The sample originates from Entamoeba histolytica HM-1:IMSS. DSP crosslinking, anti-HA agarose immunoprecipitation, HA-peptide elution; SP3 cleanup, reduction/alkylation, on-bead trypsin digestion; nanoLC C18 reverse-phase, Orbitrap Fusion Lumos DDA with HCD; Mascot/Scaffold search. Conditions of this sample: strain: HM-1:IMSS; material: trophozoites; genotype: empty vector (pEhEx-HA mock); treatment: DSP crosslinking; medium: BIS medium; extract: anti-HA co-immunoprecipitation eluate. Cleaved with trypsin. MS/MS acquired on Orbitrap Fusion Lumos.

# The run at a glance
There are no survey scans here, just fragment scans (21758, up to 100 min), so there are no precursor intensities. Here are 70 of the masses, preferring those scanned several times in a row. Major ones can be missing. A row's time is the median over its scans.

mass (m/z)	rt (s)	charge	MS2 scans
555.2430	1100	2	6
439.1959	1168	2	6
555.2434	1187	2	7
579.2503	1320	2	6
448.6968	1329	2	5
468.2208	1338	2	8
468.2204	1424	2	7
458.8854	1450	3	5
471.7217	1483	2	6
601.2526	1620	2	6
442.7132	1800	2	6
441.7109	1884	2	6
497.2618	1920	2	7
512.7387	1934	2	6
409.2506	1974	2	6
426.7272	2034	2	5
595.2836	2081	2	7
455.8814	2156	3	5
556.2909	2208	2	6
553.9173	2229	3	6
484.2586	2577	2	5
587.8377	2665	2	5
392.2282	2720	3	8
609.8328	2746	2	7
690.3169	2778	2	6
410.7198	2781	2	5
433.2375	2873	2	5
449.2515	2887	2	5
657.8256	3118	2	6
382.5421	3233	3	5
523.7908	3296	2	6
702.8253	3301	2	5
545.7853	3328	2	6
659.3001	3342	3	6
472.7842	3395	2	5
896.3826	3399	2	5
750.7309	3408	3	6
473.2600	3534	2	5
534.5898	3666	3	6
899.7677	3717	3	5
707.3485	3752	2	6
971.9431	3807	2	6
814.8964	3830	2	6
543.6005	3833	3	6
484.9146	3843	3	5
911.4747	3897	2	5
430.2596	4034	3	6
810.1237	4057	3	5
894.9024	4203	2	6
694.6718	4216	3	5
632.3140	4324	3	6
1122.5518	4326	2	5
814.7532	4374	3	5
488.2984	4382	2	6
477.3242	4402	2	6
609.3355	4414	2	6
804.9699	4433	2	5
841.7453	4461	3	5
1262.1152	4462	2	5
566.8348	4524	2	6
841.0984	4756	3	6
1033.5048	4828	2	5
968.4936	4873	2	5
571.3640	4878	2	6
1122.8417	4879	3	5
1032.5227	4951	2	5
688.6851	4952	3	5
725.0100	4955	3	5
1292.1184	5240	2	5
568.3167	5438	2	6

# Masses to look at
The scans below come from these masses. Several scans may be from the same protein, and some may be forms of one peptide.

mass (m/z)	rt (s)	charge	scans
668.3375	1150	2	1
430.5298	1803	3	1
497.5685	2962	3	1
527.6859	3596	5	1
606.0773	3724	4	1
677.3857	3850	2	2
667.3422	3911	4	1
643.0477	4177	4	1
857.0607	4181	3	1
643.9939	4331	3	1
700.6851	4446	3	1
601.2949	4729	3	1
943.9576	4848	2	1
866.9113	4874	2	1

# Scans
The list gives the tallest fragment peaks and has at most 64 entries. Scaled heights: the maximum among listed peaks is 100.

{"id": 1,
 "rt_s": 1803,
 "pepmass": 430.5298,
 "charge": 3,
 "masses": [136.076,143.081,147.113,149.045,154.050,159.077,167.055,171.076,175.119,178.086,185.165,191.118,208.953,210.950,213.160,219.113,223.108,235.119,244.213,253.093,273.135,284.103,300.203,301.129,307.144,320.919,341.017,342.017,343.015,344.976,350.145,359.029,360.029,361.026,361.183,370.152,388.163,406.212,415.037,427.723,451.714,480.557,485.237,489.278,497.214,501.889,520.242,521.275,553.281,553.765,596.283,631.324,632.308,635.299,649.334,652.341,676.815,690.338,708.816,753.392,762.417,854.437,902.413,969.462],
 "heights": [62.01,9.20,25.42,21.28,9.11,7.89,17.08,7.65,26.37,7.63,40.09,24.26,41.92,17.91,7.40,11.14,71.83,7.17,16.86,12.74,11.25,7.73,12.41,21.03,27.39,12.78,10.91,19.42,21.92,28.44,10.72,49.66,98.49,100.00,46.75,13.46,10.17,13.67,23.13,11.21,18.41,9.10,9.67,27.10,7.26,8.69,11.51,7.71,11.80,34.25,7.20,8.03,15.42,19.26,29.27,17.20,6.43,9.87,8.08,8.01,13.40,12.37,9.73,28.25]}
Top candidate: SYHPDHFVC[+57.0215]K
Confidence: secure
Protein: LIM zinc finger domain containing protein (EHI_022960, C4LUK9)
Peak assignments:
- 136.076: Y immonium
- 147.113: y1
- 223.108: a2
- 307.144: y2
- 350.145: internal HPD
- 370.152: b3-H2O
- 388.163: b3
- 406.212: y3
- 451.714: y7++
- 497.214: internal PDHF
- 520.242: y8++
- 553.281: y4
- 596.283: internal PDHFV
- 690.338: y5
- 902.413: y7
Probably mixed in: FASM[+15.9949]YHDTTYKGER (4+), giving y1 175.119, b2 219.113, y3 361.183, y4 489.278, y5 652.341, y6 753.392, y7 854.437, y8 969.462

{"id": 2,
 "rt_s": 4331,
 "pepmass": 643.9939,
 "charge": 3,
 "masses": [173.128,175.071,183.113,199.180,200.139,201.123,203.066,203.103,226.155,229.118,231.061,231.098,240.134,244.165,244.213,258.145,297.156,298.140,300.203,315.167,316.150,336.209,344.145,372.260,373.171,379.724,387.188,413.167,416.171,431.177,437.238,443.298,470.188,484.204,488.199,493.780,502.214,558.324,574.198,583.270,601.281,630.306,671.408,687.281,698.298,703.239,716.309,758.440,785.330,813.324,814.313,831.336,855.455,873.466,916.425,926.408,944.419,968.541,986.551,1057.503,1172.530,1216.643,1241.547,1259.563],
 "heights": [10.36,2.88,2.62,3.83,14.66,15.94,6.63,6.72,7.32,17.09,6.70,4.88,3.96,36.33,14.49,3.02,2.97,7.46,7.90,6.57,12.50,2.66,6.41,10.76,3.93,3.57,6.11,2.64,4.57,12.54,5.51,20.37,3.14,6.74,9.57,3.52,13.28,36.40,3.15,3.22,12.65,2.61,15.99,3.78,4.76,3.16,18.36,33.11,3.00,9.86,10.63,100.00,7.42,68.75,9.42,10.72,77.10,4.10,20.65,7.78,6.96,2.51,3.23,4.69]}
Top candidate: KEDDLDDLLDSLDAKPK
Confidence: secure
Protein: LIM zinc finger domain containing protein (EHI_022960, C4LUK9)
Peak assignments:
- 173.128: internal SL-CO
- 175.071: internal DS-CO
- 183.113: internal SL-H2O
- 200.139: internal AK
- 201.123: internal SL
- 203.066: internal DS
- 226.155: y2-H2O
- 229.118: internal DL
- 231.061: internal DD
- 240.134: b2-H2O
- 244.165: y2
- 258.145: b2
- 298.140: internal LDS-H2O
- 315.167: internal DAK
- 316.150: internal LDS
- 336.209: y6++
- 344.145: internal DDL
- 372.260: y3
- 373.171: b3
- 379.724: y7++
- 387.188: internal SLDA
- 416.171: b7++
- 431.177: internal DSLD
- 437.238: y8++
- 443.298: y4
- 470.188: b4-H2O
- 488.199: b4
- 493.780: y9++
- 558.324: y5
- 583.270: b5-H2O
- 601.281: b5
- 671.408: y6
- 698.298: b6-H2O
- 716.309: b6
- 758.440: y7
- 813.324: b7-H2O
- 814.313: b7-NH3
- 831.336: b7
- 855.455: y8-H2O
- 873.466: y8
- 916.425: a8
- 926.408: b8-H2O
- 944.419: b8
- 968.541: y9-H2O
- 986.551: y9
- 1057.503: b9
- 1172.530: b10
- 1241.547: b11-H2O
- 1259.563: b11

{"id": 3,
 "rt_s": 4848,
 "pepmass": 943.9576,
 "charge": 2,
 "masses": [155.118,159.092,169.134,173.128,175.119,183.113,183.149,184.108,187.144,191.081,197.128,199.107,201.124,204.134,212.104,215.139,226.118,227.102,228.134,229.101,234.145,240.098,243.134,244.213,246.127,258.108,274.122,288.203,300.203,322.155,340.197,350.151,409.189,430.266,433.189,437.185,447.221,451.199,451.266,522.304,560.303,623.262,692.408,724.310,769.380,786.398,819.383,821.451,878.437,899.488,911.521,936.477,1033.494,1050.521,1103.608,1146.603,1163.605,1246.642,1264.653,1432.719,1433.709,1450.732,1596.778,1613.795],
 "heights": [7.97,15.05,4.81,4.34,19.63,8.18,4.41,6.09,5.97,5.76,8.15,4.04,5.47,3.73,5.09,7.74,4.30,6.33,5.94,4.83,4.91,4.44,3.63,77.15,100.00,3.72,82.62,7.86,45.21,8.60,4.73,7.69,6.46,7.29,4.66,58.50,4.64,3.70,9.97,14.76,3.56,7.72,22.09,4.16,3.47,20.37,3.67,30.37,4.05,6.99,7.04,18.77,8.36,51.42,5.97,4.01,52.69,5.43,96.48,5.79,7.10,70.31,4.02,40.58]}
Top candidate: C[+57.0215]LYWTLNDEGIAYLR
Confidence: secure
Protein: 40S ribosomal protein S10, putative (EHI_197030, C4LVC0)
Peak assignments:
- 159.092: W immonium
- 175.119: y1
- 187.144: internal TL-CO
- 197.128: internal TL-H2O
- 215.139: internal TL
- 228.134: internal LN
- 246.127: a2
- 274.122: b2
- 288.203: y2
- 322.155: internal YW-CO
- 350.151: internal YW
- 409.189: a3
- 433.189: internal YWT-H2O
- 437.185: b3
- 451.199: internal YWT
- 451.266: y3
- 522.304: y4
- 623.262: b4
- 692.408: y6
- 724.310: b5
- 819.383: b6-H2O
- 821.451: y7
- 936.477: y8
- 1033.494: y9-NH3
- 1050.521: y9
- 1163.605: y10
- 1246.642: y11-H2O
- 1264.653: y11
- 1432.719: y12-H2O
- 1433.709: y12-NH3
- 1450.732: y12
- 1596.778: y13-NH3
- 1613.795: y13

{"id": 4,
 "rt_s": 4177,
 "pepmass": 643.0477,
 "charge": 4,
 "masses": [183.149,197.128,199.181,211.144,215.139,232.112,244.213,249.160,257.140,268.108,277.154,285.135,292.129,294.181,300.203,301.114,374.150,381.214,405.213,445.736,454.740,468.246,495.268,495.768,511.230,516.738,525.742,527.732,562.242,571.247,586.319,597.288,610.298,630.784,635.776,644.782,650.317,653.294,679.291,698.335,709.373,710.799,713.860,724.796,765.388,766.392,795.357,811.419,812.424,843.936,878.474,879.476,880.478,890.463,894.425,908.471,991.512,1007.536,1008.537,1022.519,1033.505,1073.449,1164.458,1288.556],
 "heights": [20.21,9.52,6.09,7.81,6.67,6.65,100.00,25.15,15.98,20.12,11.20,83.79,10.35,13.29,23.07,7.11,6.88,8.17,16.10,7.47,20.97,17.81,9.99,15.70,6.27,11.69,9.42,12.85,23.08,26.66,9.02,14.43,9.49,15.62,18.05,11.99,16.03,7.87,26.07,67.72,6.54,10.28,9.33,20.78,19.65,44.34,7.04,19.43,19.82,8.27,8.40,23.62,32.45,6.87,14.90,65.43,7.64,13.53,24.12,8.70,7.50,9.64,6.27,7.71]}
Top candidate: FHPEHFVC[+57.0215]SFC[+57.0215]VNPLTESSFK
Confidence: secure
Protein: LIM zinc finger domain containing protein (EHI_022960, C4LUK9)
Peak assignments:
- 183.149: internal PL-CO
- 197.128: internal LT-H2O
- 211.144: internal PL
- 215.139: internal LT
- 257.140: a2
- 277.154: y2-NH3
- 285.135: b2
- 294.181: y2
- 374.150: internal C[+57.0215]VN
- 381.214: y3
- 445.736: y8-H2O++
- 454.740: y8++
- 468.246: y4
- 511.230: b4
- 527.732: b8++
- 562.242: b9-H2O++
- 571.247: b9++
- 597.288: y5
- 610.298: internal PEHFV
- 635.776: b10-H2O++
- 644.782: b10++
- 698.335: y6
- 724.796: b11++
- 795.357: b6
- 811.419: y7
- 812.424: y7 isotope
- 890.463: y8-H2O
- 894.425: b7
- 908.471: y8
- 1022.519: y9
- 1288.556: b10

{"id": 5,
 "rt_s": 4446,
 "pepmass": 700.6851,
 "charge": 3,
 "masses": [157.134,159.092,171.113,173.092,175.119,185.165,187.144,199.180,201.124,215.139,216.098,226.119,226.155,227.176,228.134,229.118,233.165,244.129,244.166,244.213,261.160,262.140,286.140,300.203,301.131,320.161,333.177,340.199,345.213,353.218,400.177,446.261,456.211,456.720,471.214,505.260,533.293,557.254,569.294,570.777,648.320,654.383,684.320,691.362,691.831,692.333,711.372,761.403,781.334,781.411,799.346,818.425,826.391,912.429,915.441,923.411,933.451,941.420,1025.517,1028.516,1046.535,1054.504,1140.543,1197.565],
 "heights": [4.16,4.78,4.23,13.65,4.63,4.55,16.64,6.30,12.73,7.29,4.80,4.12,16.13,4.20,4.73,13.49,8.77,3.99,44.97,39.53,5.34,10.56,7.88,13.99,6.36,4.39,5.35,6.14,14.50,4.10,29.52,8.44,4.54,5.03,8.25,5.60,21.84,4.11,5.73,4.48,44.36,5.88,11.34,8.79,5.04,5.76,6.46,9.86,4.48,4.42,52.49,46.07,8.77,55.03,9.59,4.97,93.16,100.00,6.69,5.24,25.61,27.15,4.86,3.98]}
Top candidate: AAPKDDLDDLLDGIDSTTPK
Confidence: secure
Protein: LIM zinc finger domain containing protein (EHI_022960, C4LUK9)
Peak assignments:
- 171.113: internal GI
- 199.180: internal LL-CO
- 201.124: internal DL-CO
- 226.155: y2-H2O
- 227.176: internal LL
- 229.118: internal DL
- 244.129: internal KD
- 244.166: y2
- 286.140: internal LDG
- 345.213: y3
- 446.261: y4
- 456.211: internal PKDD
- 471.214: b9++
- 533.293: y5
- 569.294: internal PKDDL
- 648.320: y6
- 684.320: internal PKDDLD
- 711.372: b7
- 761.403: y7
- 818.425: y8
- 826.391: b8
- 915.441: y9-H2O
- 923.411: b9-H2O
- 933.451: y9
- 941.420: b9
- 1028.516: y10-H2O
- 1046.535: y10
- 1054.504: b10

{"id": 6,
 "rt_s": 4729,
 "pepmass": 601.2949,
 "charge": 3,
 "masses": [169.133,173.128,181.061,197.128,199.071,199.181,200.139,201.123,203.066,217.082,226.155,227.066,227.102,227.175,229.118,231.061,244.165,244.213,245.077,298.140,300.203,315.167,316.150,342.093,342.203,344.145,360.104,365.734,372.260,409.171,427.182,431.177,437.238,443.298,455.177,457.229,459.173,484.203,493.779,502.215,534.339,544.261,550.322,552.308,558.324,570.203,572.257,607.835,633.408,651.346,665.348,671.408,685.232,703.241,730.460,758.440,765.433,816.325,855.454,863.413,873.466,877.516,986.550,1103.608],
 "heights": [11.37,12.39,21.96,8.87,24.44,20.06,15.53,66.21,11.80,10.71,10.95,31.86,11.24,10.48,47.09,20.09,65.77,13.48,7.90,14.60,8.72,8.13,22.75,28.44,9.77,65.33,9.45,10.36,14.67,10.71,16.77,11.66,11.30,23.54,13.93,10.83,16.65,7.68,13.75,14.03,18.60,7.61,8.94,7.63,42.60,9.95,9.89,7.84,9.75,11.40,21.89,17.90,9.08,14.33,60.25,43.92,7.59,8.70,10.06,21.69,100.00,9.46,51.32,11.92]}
Against scan 2, the neutral mass is about 128.10 Da lighter. Shared peaks include that scan's y4, y5, y6, y7, y8, y8++, y9 and y9++. Shifted by that mass: that scan's b3 to 245.077 (b2 here), b4 to 360.104 (b3 here), b7 to 703.241 (b6 here), b8 to 816.325 (b7 here).
Top candidate: EDDLDDLLDSLDAKPK
Confidence: secure
Protein: LIM zinc finger domain containing protein (EHI_022960, C4LUK9)
Peak assignments:
- 173.128: internal SL-CO
- 199.181: internal LL-CO
- 200.139: internal AK
- 201.123: internal SL
- 203.066: internal DS
- 217.082: a2
- 226.155: y2-H2O
- 227.066: b2-H2O
- 227.175: internal LL
- 229.118: internal DL
- 231.061: internal DD
- 244.165: y2
- 245.077: b2
- 298.140: internal LDS-H2O
- 315.167: internal DAK
- 316.150: internal LDS
- 342.093: b3-H2O
- 342.203: internal DLL
- 344.145: internal DDL
- 360.104: b3
- 372.260: y3
- 431.177: internal DSLD
- 437.238: y8++
- 443.298: y4
- 455.177: b4-H2O
- 457.229: internal LDDL
- 459.173: internal DDLD
- 493.779: y9++
- 550.322: y10++
- 558.324: y5
- 570.203: b5-H2O
- 607.835: y11++
- 665.348: y12++
- 671.408: y6
- 685.232: b6-H2O
- 703.241: b6
- 758.440: y7
- 816.325: b7
- 855.454: y8-H2O
- 873.466: y8
- 986.550: y9

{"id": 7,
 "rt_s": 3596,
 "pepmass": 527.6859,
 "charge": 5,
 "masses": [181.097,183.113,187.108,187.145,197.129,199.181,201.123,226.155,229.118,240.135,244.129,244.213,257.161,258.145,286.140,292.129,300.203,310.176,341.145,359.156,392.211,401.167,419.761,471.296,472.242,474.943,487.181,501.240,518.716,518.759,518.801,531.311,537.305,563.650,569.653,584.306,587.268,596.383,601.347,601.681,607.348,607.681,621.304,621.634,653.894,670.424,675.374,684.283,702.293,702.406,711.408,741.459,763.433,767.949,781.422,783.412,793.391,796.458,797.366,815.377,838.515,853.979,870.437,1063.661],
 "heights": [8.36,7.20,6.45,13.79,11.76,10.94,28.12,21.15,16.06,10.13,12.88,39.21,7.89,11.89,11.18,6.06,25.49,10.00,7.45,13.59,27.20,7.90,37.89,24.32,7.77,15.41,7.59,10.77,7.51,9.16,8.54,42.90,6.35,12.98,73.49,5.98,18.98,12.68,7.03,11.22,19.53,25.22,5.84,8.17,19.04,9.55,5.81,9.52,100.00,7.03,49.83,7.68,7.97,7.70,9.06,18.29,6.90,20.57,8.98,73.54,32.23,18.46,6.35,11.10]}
Top candidate: KDDLDDLLDGLDDKPKPAAKPVQK
Confidence: secure
Protein: LIM zinc finger domain containing protein (EHI_022960, C4LUK9)
Peak assignments:
- 197.129: internal PV
- 201.123: internal DL-CO
- 226.155: internal KP
- 229.118: internal DL
- 240.135: internal PAA
- 244.129: b2
- 257.161: y2-H2O
- 258.145: y2-NH3
- 286.140: internal LDG
- 341.145: b3-H2O
- 359.156: b3
- 401.167: internal DGLD
- 419.761: y8++
- 471.296: y4
- 472.242: b4
- 531.311: y15+++
- 569.653: y16+++
- 587.268: b5
- 596.383: y11++
- 607.348: y17+++
- 607.681: y17+++ isotope
- 653.894: y12++
- 670.424: y6
- 684.283: b6-H2O
- 702.293: b6
- 702.406: y13-H2O++
- 711.408: y13++
- 741.459: y7
- 767.949: y14++
- 796.458: y15++
- 797.366: b7-H2O
- 815.377: b7
- 838.515: y8
- 853.979: y16++
- 1063.661: y10

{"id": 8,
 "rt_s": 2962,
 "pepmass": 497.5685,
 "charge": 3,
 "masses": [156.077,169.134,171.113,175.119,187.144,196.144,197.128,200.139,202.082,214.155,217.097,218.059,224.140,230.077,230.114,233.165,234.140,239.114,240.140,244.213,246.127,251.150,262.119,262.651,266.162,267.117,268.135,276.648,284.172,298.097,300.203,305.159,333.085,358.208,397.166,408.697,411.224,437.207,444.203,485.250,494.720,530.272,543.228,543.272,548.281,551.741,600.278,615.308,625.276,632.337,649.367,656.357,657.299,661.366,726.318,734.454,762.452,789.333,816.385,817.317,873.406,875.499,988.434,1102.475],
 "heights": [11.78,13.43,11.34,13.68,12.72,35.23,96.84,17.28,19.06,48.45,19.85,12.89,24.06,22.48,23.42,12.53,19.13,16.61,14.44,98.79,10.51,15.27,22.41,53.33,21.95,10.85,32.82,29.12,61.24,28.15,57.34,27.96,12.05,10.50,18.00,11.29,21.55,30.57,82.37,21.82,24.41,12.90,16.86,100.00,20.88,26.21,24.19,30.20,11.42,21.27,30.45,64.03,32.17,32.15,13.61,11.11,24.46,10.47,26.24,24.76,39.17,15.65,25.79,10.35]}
Top candidate: QLFNDGC[+57.0215]IVC[+57.0215]HK
Confidence: secure
Protein: 40S ribosomal protein S10, putative (EHI_197030, C4LVC0)
Peak assignments:
- 214.155: a2
- 224.140: b2-H2O
- 266.162: y2-H2O
- 284.172: y2
- 333.085: internal DGC[+57.0215]
- 397.166: internal VC[+57.0215]H
- 408.697: y6++
- 437.207: y7++
- 444.203: y3
- 485.250: b4-H2O
- 494.720: y8++
- 543.228: y9-NH3++
- 543.272: y4
- 551.741: y9++
- 600.278: b5-H2O
- 625.276: y10++
- 656.357: y5
- 657.299: b6-H2O
- 816.385: y6
- 873.406: y7
- 988.434: y8
- 1102.475: y9

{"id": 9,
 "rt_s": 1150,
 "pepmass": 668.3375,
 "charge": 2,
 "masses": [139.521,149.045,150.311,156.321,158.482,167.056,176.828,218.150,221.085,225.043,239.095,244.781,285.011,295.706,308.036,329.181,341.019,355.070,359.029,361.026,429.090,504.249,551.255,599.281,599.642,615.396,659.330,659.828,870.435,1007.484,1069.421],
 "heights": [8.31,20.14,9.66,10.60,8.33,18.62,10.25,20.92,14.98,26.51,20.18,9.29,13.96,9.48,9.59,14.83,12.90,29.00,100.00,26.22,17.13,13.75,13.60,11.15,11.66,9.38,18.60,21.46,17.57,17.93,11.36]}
Top candidate: QSIHTAVHDEAK
Confidence: probable
Protein: 40S ribosomal protein S10, putative (EHI_197030, C4LVC0)
Peak assignments:
- 218.150: y2
- 329.181: b3
- 504.249: y9++
- 551.255: b10-NH3++
- 599.281: y5
- 659.330: parent-H2O++
- 659.828: parent-NH3++
- 870.435: y8
- 1007.484: y9

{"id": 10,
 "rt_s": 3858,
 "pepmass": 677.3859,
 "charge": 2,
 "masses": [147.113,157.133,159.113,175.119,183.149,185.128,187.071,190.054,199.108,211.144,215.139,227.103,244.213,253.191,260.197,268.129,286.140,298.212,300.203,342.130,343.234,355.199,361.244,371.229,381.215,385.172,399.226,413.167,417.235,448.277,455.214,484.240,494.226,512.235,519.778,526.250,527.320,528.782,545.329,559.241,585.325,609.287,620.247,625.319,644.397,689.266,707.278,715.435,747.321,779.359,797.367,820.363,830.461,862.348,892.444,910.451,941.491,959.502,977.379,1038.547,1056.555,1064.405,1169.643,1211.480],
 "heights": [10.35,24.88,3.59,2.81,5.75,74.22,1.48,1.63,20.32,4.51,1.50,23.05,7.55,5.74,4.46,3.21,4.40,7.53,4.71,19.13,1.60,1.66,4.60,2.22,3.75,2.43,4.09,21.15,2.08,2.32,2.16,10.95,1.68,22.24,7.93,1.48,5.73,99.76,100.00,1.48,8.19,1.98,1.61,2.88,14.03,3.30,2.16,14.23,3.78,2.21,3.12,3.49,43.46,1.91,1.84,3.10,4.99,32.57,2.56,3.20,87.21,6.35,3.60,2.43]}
Top candidate: LALPEDAVPSTLK
Confidence: secure
Protein: 40S ribosomal protein S10, putative (EHI_197030, C4LVC0)
Peak assignments:
- 147.113: y1
- 157.133: a2
- 183.149: internal LP-CO
- 185.128: b2
- 187.071: internal DA
- 199.108: internal PE-CO
- 211.144: internal LP
- 215.139: internal TL
- 227.103: internal PE
- 260.197: y2
- 286.140: internal DAV
- 298.212: b3
- 342.130: internal PED
- 343.234: y3-H2O
- 355.199: internal AVPS
- 361.244: y3
- 399.226: internal PSTL
- 413.167: internal PEDA
- 448.277: y4
- 455.214: internal LPED
- 512.235: internal PEDAV
- 519.778: y10-H2O++
- 527.320: y5-H2O
- 528.782: y10++
- 545.329: y5
- 585.325: y11++
- 609.287: internal PEDAVP
- 644.397: y6
- 715.435: y7
- 830.461: y8
- 941.491: y9-H2O
- 959.502: y9
- 1038.547: y10-H2O
- 1056.555: y10
- 1169.643: y11

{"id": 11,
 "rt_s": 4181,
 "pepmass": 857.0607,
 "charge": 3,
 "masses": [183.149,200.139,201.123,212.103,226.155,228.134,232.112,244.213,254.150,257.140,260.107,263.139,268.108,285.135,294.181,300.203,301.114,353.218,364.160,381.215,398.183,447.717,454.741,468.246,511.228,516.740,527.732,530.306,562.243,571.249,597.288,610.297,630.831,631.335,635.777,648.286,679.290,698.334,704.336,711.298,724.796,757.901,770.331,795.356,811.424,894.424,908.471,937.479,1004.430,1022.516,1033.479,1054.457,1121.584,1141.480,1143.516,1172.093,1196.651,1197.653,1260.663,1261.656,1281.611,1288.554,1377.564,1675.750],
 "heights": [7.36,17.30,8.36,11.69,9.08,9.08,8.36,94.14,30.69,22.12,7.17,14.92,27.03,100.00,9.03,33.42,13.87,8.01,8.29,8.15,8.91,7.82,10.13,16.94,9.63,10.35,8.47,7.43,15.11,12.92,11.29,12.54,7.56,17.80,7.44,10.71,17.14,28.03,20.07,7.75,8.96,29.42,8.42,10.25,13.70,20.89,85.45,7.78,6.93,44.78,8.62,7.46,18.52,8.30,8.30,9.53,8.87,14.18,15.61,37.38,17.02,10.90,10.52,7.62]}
The same neutral mass as scan 4, in a different charge state and at about the same time. Recurring here: that scan's y3, y4, y5, y6, y7, y8, y8++ and y9.
Top candidate: FHPEHFVC[+57.0215]SFC[+57.0215]VNPLTESSFK
Confidence: secure
Protein: LIM zinc finger domain containing protein (EHI_022960, C4LUK9)
Peak assignments:
- 212.103: internal NP
- 232.112: internal VC[+57.0215]-CO
- 257.140: a2
- 260.107: internal VC[+57.0215]
- 285.135: b2
- 294.181: y2
- 364.160: internal HPE
- 381.215: y3
- 398.183: b6++
- 447.717: b7++
- 454.741: y8++
- 468.246: y4
- 511.228: b4
- 527.732: b8++
- 562.243: b9-H2O++
- 571.249: b9++
- 597.288: y5
- 610.297: internal PEHFV
- 635.777: b10-H2O++
- 648.286: b5
- 698.334: y6
- 724.796: b11++
- 770.331: internal PEHFVC[+57.0215]
- 795.356: b6
- 811.424: y7
- 894.424: b7
- 908.471: y8
- 1022.516: y9
- 1054.457: b8
- 1121.584: y10
- 1141.480: b9
- 1281.611: y11
- 1288.554: b10
- 1675.750: y14

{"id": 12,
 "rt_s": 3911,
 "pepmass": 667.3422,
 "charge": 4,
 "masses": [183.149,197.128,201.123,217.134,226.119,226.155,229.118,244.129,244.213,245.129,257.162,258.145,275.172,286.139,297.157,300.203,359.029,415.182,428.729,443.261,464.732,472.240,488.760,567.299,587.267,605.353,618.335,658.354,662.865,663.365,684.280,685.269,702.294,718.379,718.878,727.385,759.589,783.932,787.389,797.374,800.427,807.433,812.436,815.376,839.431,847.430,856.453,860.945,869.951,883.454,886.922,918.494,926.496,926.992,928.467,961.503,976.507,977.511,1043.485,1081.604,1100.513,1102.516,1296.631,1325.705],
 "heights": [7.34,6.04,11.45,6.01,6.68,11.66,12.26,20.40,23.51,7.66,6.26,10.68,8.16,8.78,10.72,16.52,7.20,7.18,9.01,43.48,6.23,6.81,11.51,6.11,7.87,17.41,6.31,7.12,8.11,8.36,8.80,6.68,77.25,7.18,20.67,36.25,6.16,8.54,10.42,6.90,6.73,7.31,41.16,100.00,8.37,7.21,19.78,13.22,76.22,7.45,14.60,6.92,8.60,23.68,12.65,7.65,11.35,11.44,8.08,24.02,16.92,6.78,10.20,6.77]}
Top candidate: KDDLDDLLDGLEDKPKPTSQPAQK
Confidence: secure
Protein: LIM zinc finger domain containing protein (EHI_022960, C4LUK9)
Peak assignments:
- 201.123: internal DL-CO
- 226.119: b2-H2O
- 226.155: internal KP
- 229.118: internal DL
- 244.129: b2
- 257.162: y2-H2O
- 258.145: y2-NH3
- 275.172: y2
- 286.139: internal LDG
- 297.157: internal QPA
- 415.182: internal DGLE
- 428.729: y8++
- 443.261: y4
- 464.732: b8++
- 472.240: b4
- 587.267: b5
- 605.353: y11++
- 658.354: y6
- 662.865: y12++
- 663.365: y12++ isotope
- 684.280: b6-H2O
- 685.269: b6-NH3
- 702.294: b6
- 718.379: y13-H2O++
- 718.878: y13-NH3++
- 727.385: y13++
- 783.932: y14++
- 787.389: a7
- 797.374: b7-H2O
- 812.436: y15++
- 815.376: b7
- 839.431: y8-NH3
- 856.453: y8
- 860.945: y16-H2O++
- 869.951: y16++
- 926.496: y17++
- 928.467: b8
- 1043.485: b9
- 1081.604: y10
- 1100.513: b10

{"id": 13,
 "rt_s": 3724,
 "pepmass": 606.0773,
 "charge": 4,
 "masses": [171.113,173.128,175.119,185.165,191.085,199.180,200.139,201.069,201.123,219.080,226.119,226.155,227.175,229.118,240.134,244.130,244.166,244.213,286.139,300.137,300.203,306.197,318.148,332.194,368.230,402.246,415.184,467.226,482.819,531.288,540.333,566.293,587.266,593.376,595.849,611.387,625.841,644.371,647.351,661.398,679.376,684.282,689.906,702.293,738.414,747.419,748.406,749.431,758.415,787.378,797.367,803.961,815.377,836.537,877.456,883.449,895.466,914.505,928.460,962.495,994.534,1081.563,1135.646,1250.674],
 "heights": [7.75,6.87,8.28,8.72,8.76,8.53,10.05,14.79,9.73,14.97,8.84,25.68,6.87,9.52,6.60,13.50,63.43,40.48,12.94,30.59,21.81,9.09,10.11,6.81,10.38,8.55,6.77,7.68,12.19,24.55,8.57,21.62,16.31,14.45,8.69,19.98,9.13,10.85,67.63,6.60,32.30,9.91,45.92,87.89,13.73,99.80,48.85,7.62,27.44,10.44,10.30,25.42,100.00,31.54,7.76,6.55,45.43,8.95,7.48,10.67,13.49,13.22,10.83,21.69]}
Top candidate: KDDLDDLLDGLEDKPKPAAKPK
Confidence: secure
Protein: LIM zinc finger domain containing protein (EHI_022960, C4LUK9)
Peak assignments:
- 171.113: internal GL
- 199.180: internal LL-CO
- 200.139: internal AK
- 201.123: internal DL-CO
- 226.119: b2-H2O
- 226.155: y2-H2O
- 227.175: internal LL
- 229.118: internal DL
- 240.134: internal PAA
- 244.130: b2
- 244.166: y2
- 286.139: internal LDG
- 306.197: y6++
- 368.230: internal KPAA
- 415.184: internal DGLE
- 482.819: y9++
- 540.333: y10++
- 587.266: b5
- 593.376: internal PKPAAK
- 595.849: y11-H2O++
- 611.387: y6
- 661.398: y12++
- 684.282: b6-H2O
- 689.906: y13++
- 702.293: b6
- 738.414: y14-H2O++
- 747.419: y14++
- 787.378: a7
- 797.367: b7-H2O
- 803.961: y15++
- 815.377: b7
- 836.537: y8
- 928.460: b8
Probably mixed in: TEHVVIPEGVNIEINR (3+), giving y1 175.119, y3 402.246, b4 467.226, y4 531.288, b5 566.293, y5 644.371, b6 679.376, y6 758.415, y8 914.505, b9 962.495

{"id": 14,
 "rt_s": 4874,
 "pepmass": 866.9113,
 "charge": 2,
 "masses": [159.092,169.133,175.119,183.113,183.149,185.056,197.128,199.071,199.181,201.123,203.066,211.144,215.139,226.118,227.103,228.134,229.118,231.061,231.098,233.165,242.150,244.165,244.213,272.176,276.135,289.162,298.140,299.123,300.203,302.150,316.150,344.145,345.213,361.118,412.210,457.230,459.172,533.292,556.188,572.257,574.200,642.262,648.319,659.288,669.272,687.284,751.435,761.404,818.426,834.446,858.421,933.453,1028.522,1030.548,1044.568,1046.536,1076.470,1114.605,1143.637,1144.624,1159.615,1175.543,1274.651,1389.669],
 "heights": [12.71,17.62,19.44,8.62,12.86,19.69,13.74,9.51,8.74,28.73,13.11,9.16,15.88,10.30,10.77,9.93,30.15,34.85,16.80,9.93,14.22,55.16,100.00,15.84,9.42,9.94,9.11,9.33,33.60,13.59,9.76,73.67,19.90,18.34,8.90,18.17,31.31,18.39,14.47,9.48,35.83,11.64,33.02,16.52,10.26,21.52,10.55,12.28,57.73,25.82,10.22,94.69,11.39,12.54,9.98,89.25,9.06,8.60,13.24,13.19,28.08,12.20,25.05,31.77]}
Relative to scan 5, the neutral mass is about 367.23 Da lighter. Recurring here: that scan's y2, y3, y5, y6, y7, y8, y9 and y10. Shifted by that mass: that scan's b7 to 344.145 (b3 here), b8 to 459.172 (b4 here), b9 to 574.200 (b5 here), b10 to 687.284 (b6 here).
Top candidate: DDLDDLLDGIDSTTPK
Confidence: secure
Protein: LIM zinc finger domain containing protein (EHI_022960, C4LUK9)
Peak assignments:
- 201.123: internal DL-CO
- 203.066: a2
- 229.118: internal DL
- 231.061: b2
- 244.165: y2
- 316.150: a3
- 344.145: b3
- 345.213: y3
- 457.230: internal LDDL
- 459.172: b4
- 533.292: y5
- 556.188: b5-H2O
- 574.200: b5
- 648.319: y6
- 659.288: a6
- 669.272: b6-H2O
- 687.284: b6
- 761.404: y7
- 818.426: y8
- 933.453: y9
- 1028.522: y10-H2O
- 1046.536: y10
- 1159.615: y11
- 1274.651: y12
- 1389.669: y13

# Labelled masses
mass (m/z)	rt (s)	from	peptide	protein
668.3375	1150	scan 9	QSIHTAVHDEAK	40S ribosomal protein S10, putative (C4LVC0)
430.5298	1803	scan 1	SYHPDHFVC[+57.0215]K	LIM zinc finger domain containing protein (C4LUK9)
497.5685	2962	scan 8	QLFNDGC[+57.0215]IVC[+57.0215]HK	40S ribosomal protein S10, putative (C4LVC0)
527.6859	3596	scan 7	KDDLDDLLDGLDDKPKPAAKPVQK	LIM zinc finger domain containing protein (C4LUK9)
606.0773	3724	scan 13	KDDLDDLLDGLEDKPKPAAKPK	LIM zinc finger domain containing protein (C4LUK9)
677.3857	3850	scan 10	LALPEDAVPSTLK	40S ribosomal protein S10, putative (C4LVC0)
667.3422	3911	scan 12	KDDLDDLLDGLEDKPKPTSQPAQK	LIM zinc finger domain containing protein (C4LUK9)
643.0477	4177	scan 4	FHPEHFVC[+57.0215]SFC[+57.0215]VNPLTESSFK	LIM zinc finger domain containing protein (C4LUK9)
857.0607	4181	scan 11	FHPEHFVC[+57.0215]SFC[+57.0215]VNPLTESSFK	LIM zinc finger domain containing protein (C4LUK9)
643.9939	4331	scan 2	KEDDLDDLLDSLDAKPK	LIM zinc finger domain containing protein (C4LUK9)
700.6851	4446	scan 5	AAPKDDLDDLLDGIDSTTPK	LIM zinc finger domain containing protein (C4LUK9)
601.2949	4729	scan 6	EDDLDDLLDSLDAKPK	LIM zinc finger domain containing protein (C4LUK9)
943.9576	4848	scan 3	C[+57.0215]LYWTLNDEGIAYLR	40S ribosomal protein S10, putative (C4LVC0)
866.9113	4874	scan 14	DDLDDLLDGIDSTTPK	LIM zinc finger domain containing protein (C4LUK9)

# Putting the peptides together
- Scans 1, 2, 4, 5, 6, 7, 11, 12, 13 and 14: 9 peptides of LIM zinc finger domain containing protein (EHI_022960, C4LUK9). These scans cover residues 48-64, 125-214, 252-261 and 433-453 of its 470 residues.
- Scans 3, 8, 9 and 10: 4 peptides of 40S ribosomal protein S10, putative (EHI_197030, C4LVC0). These scans cover residues 14-25, 62-76 and 79-103 of its 127 residues.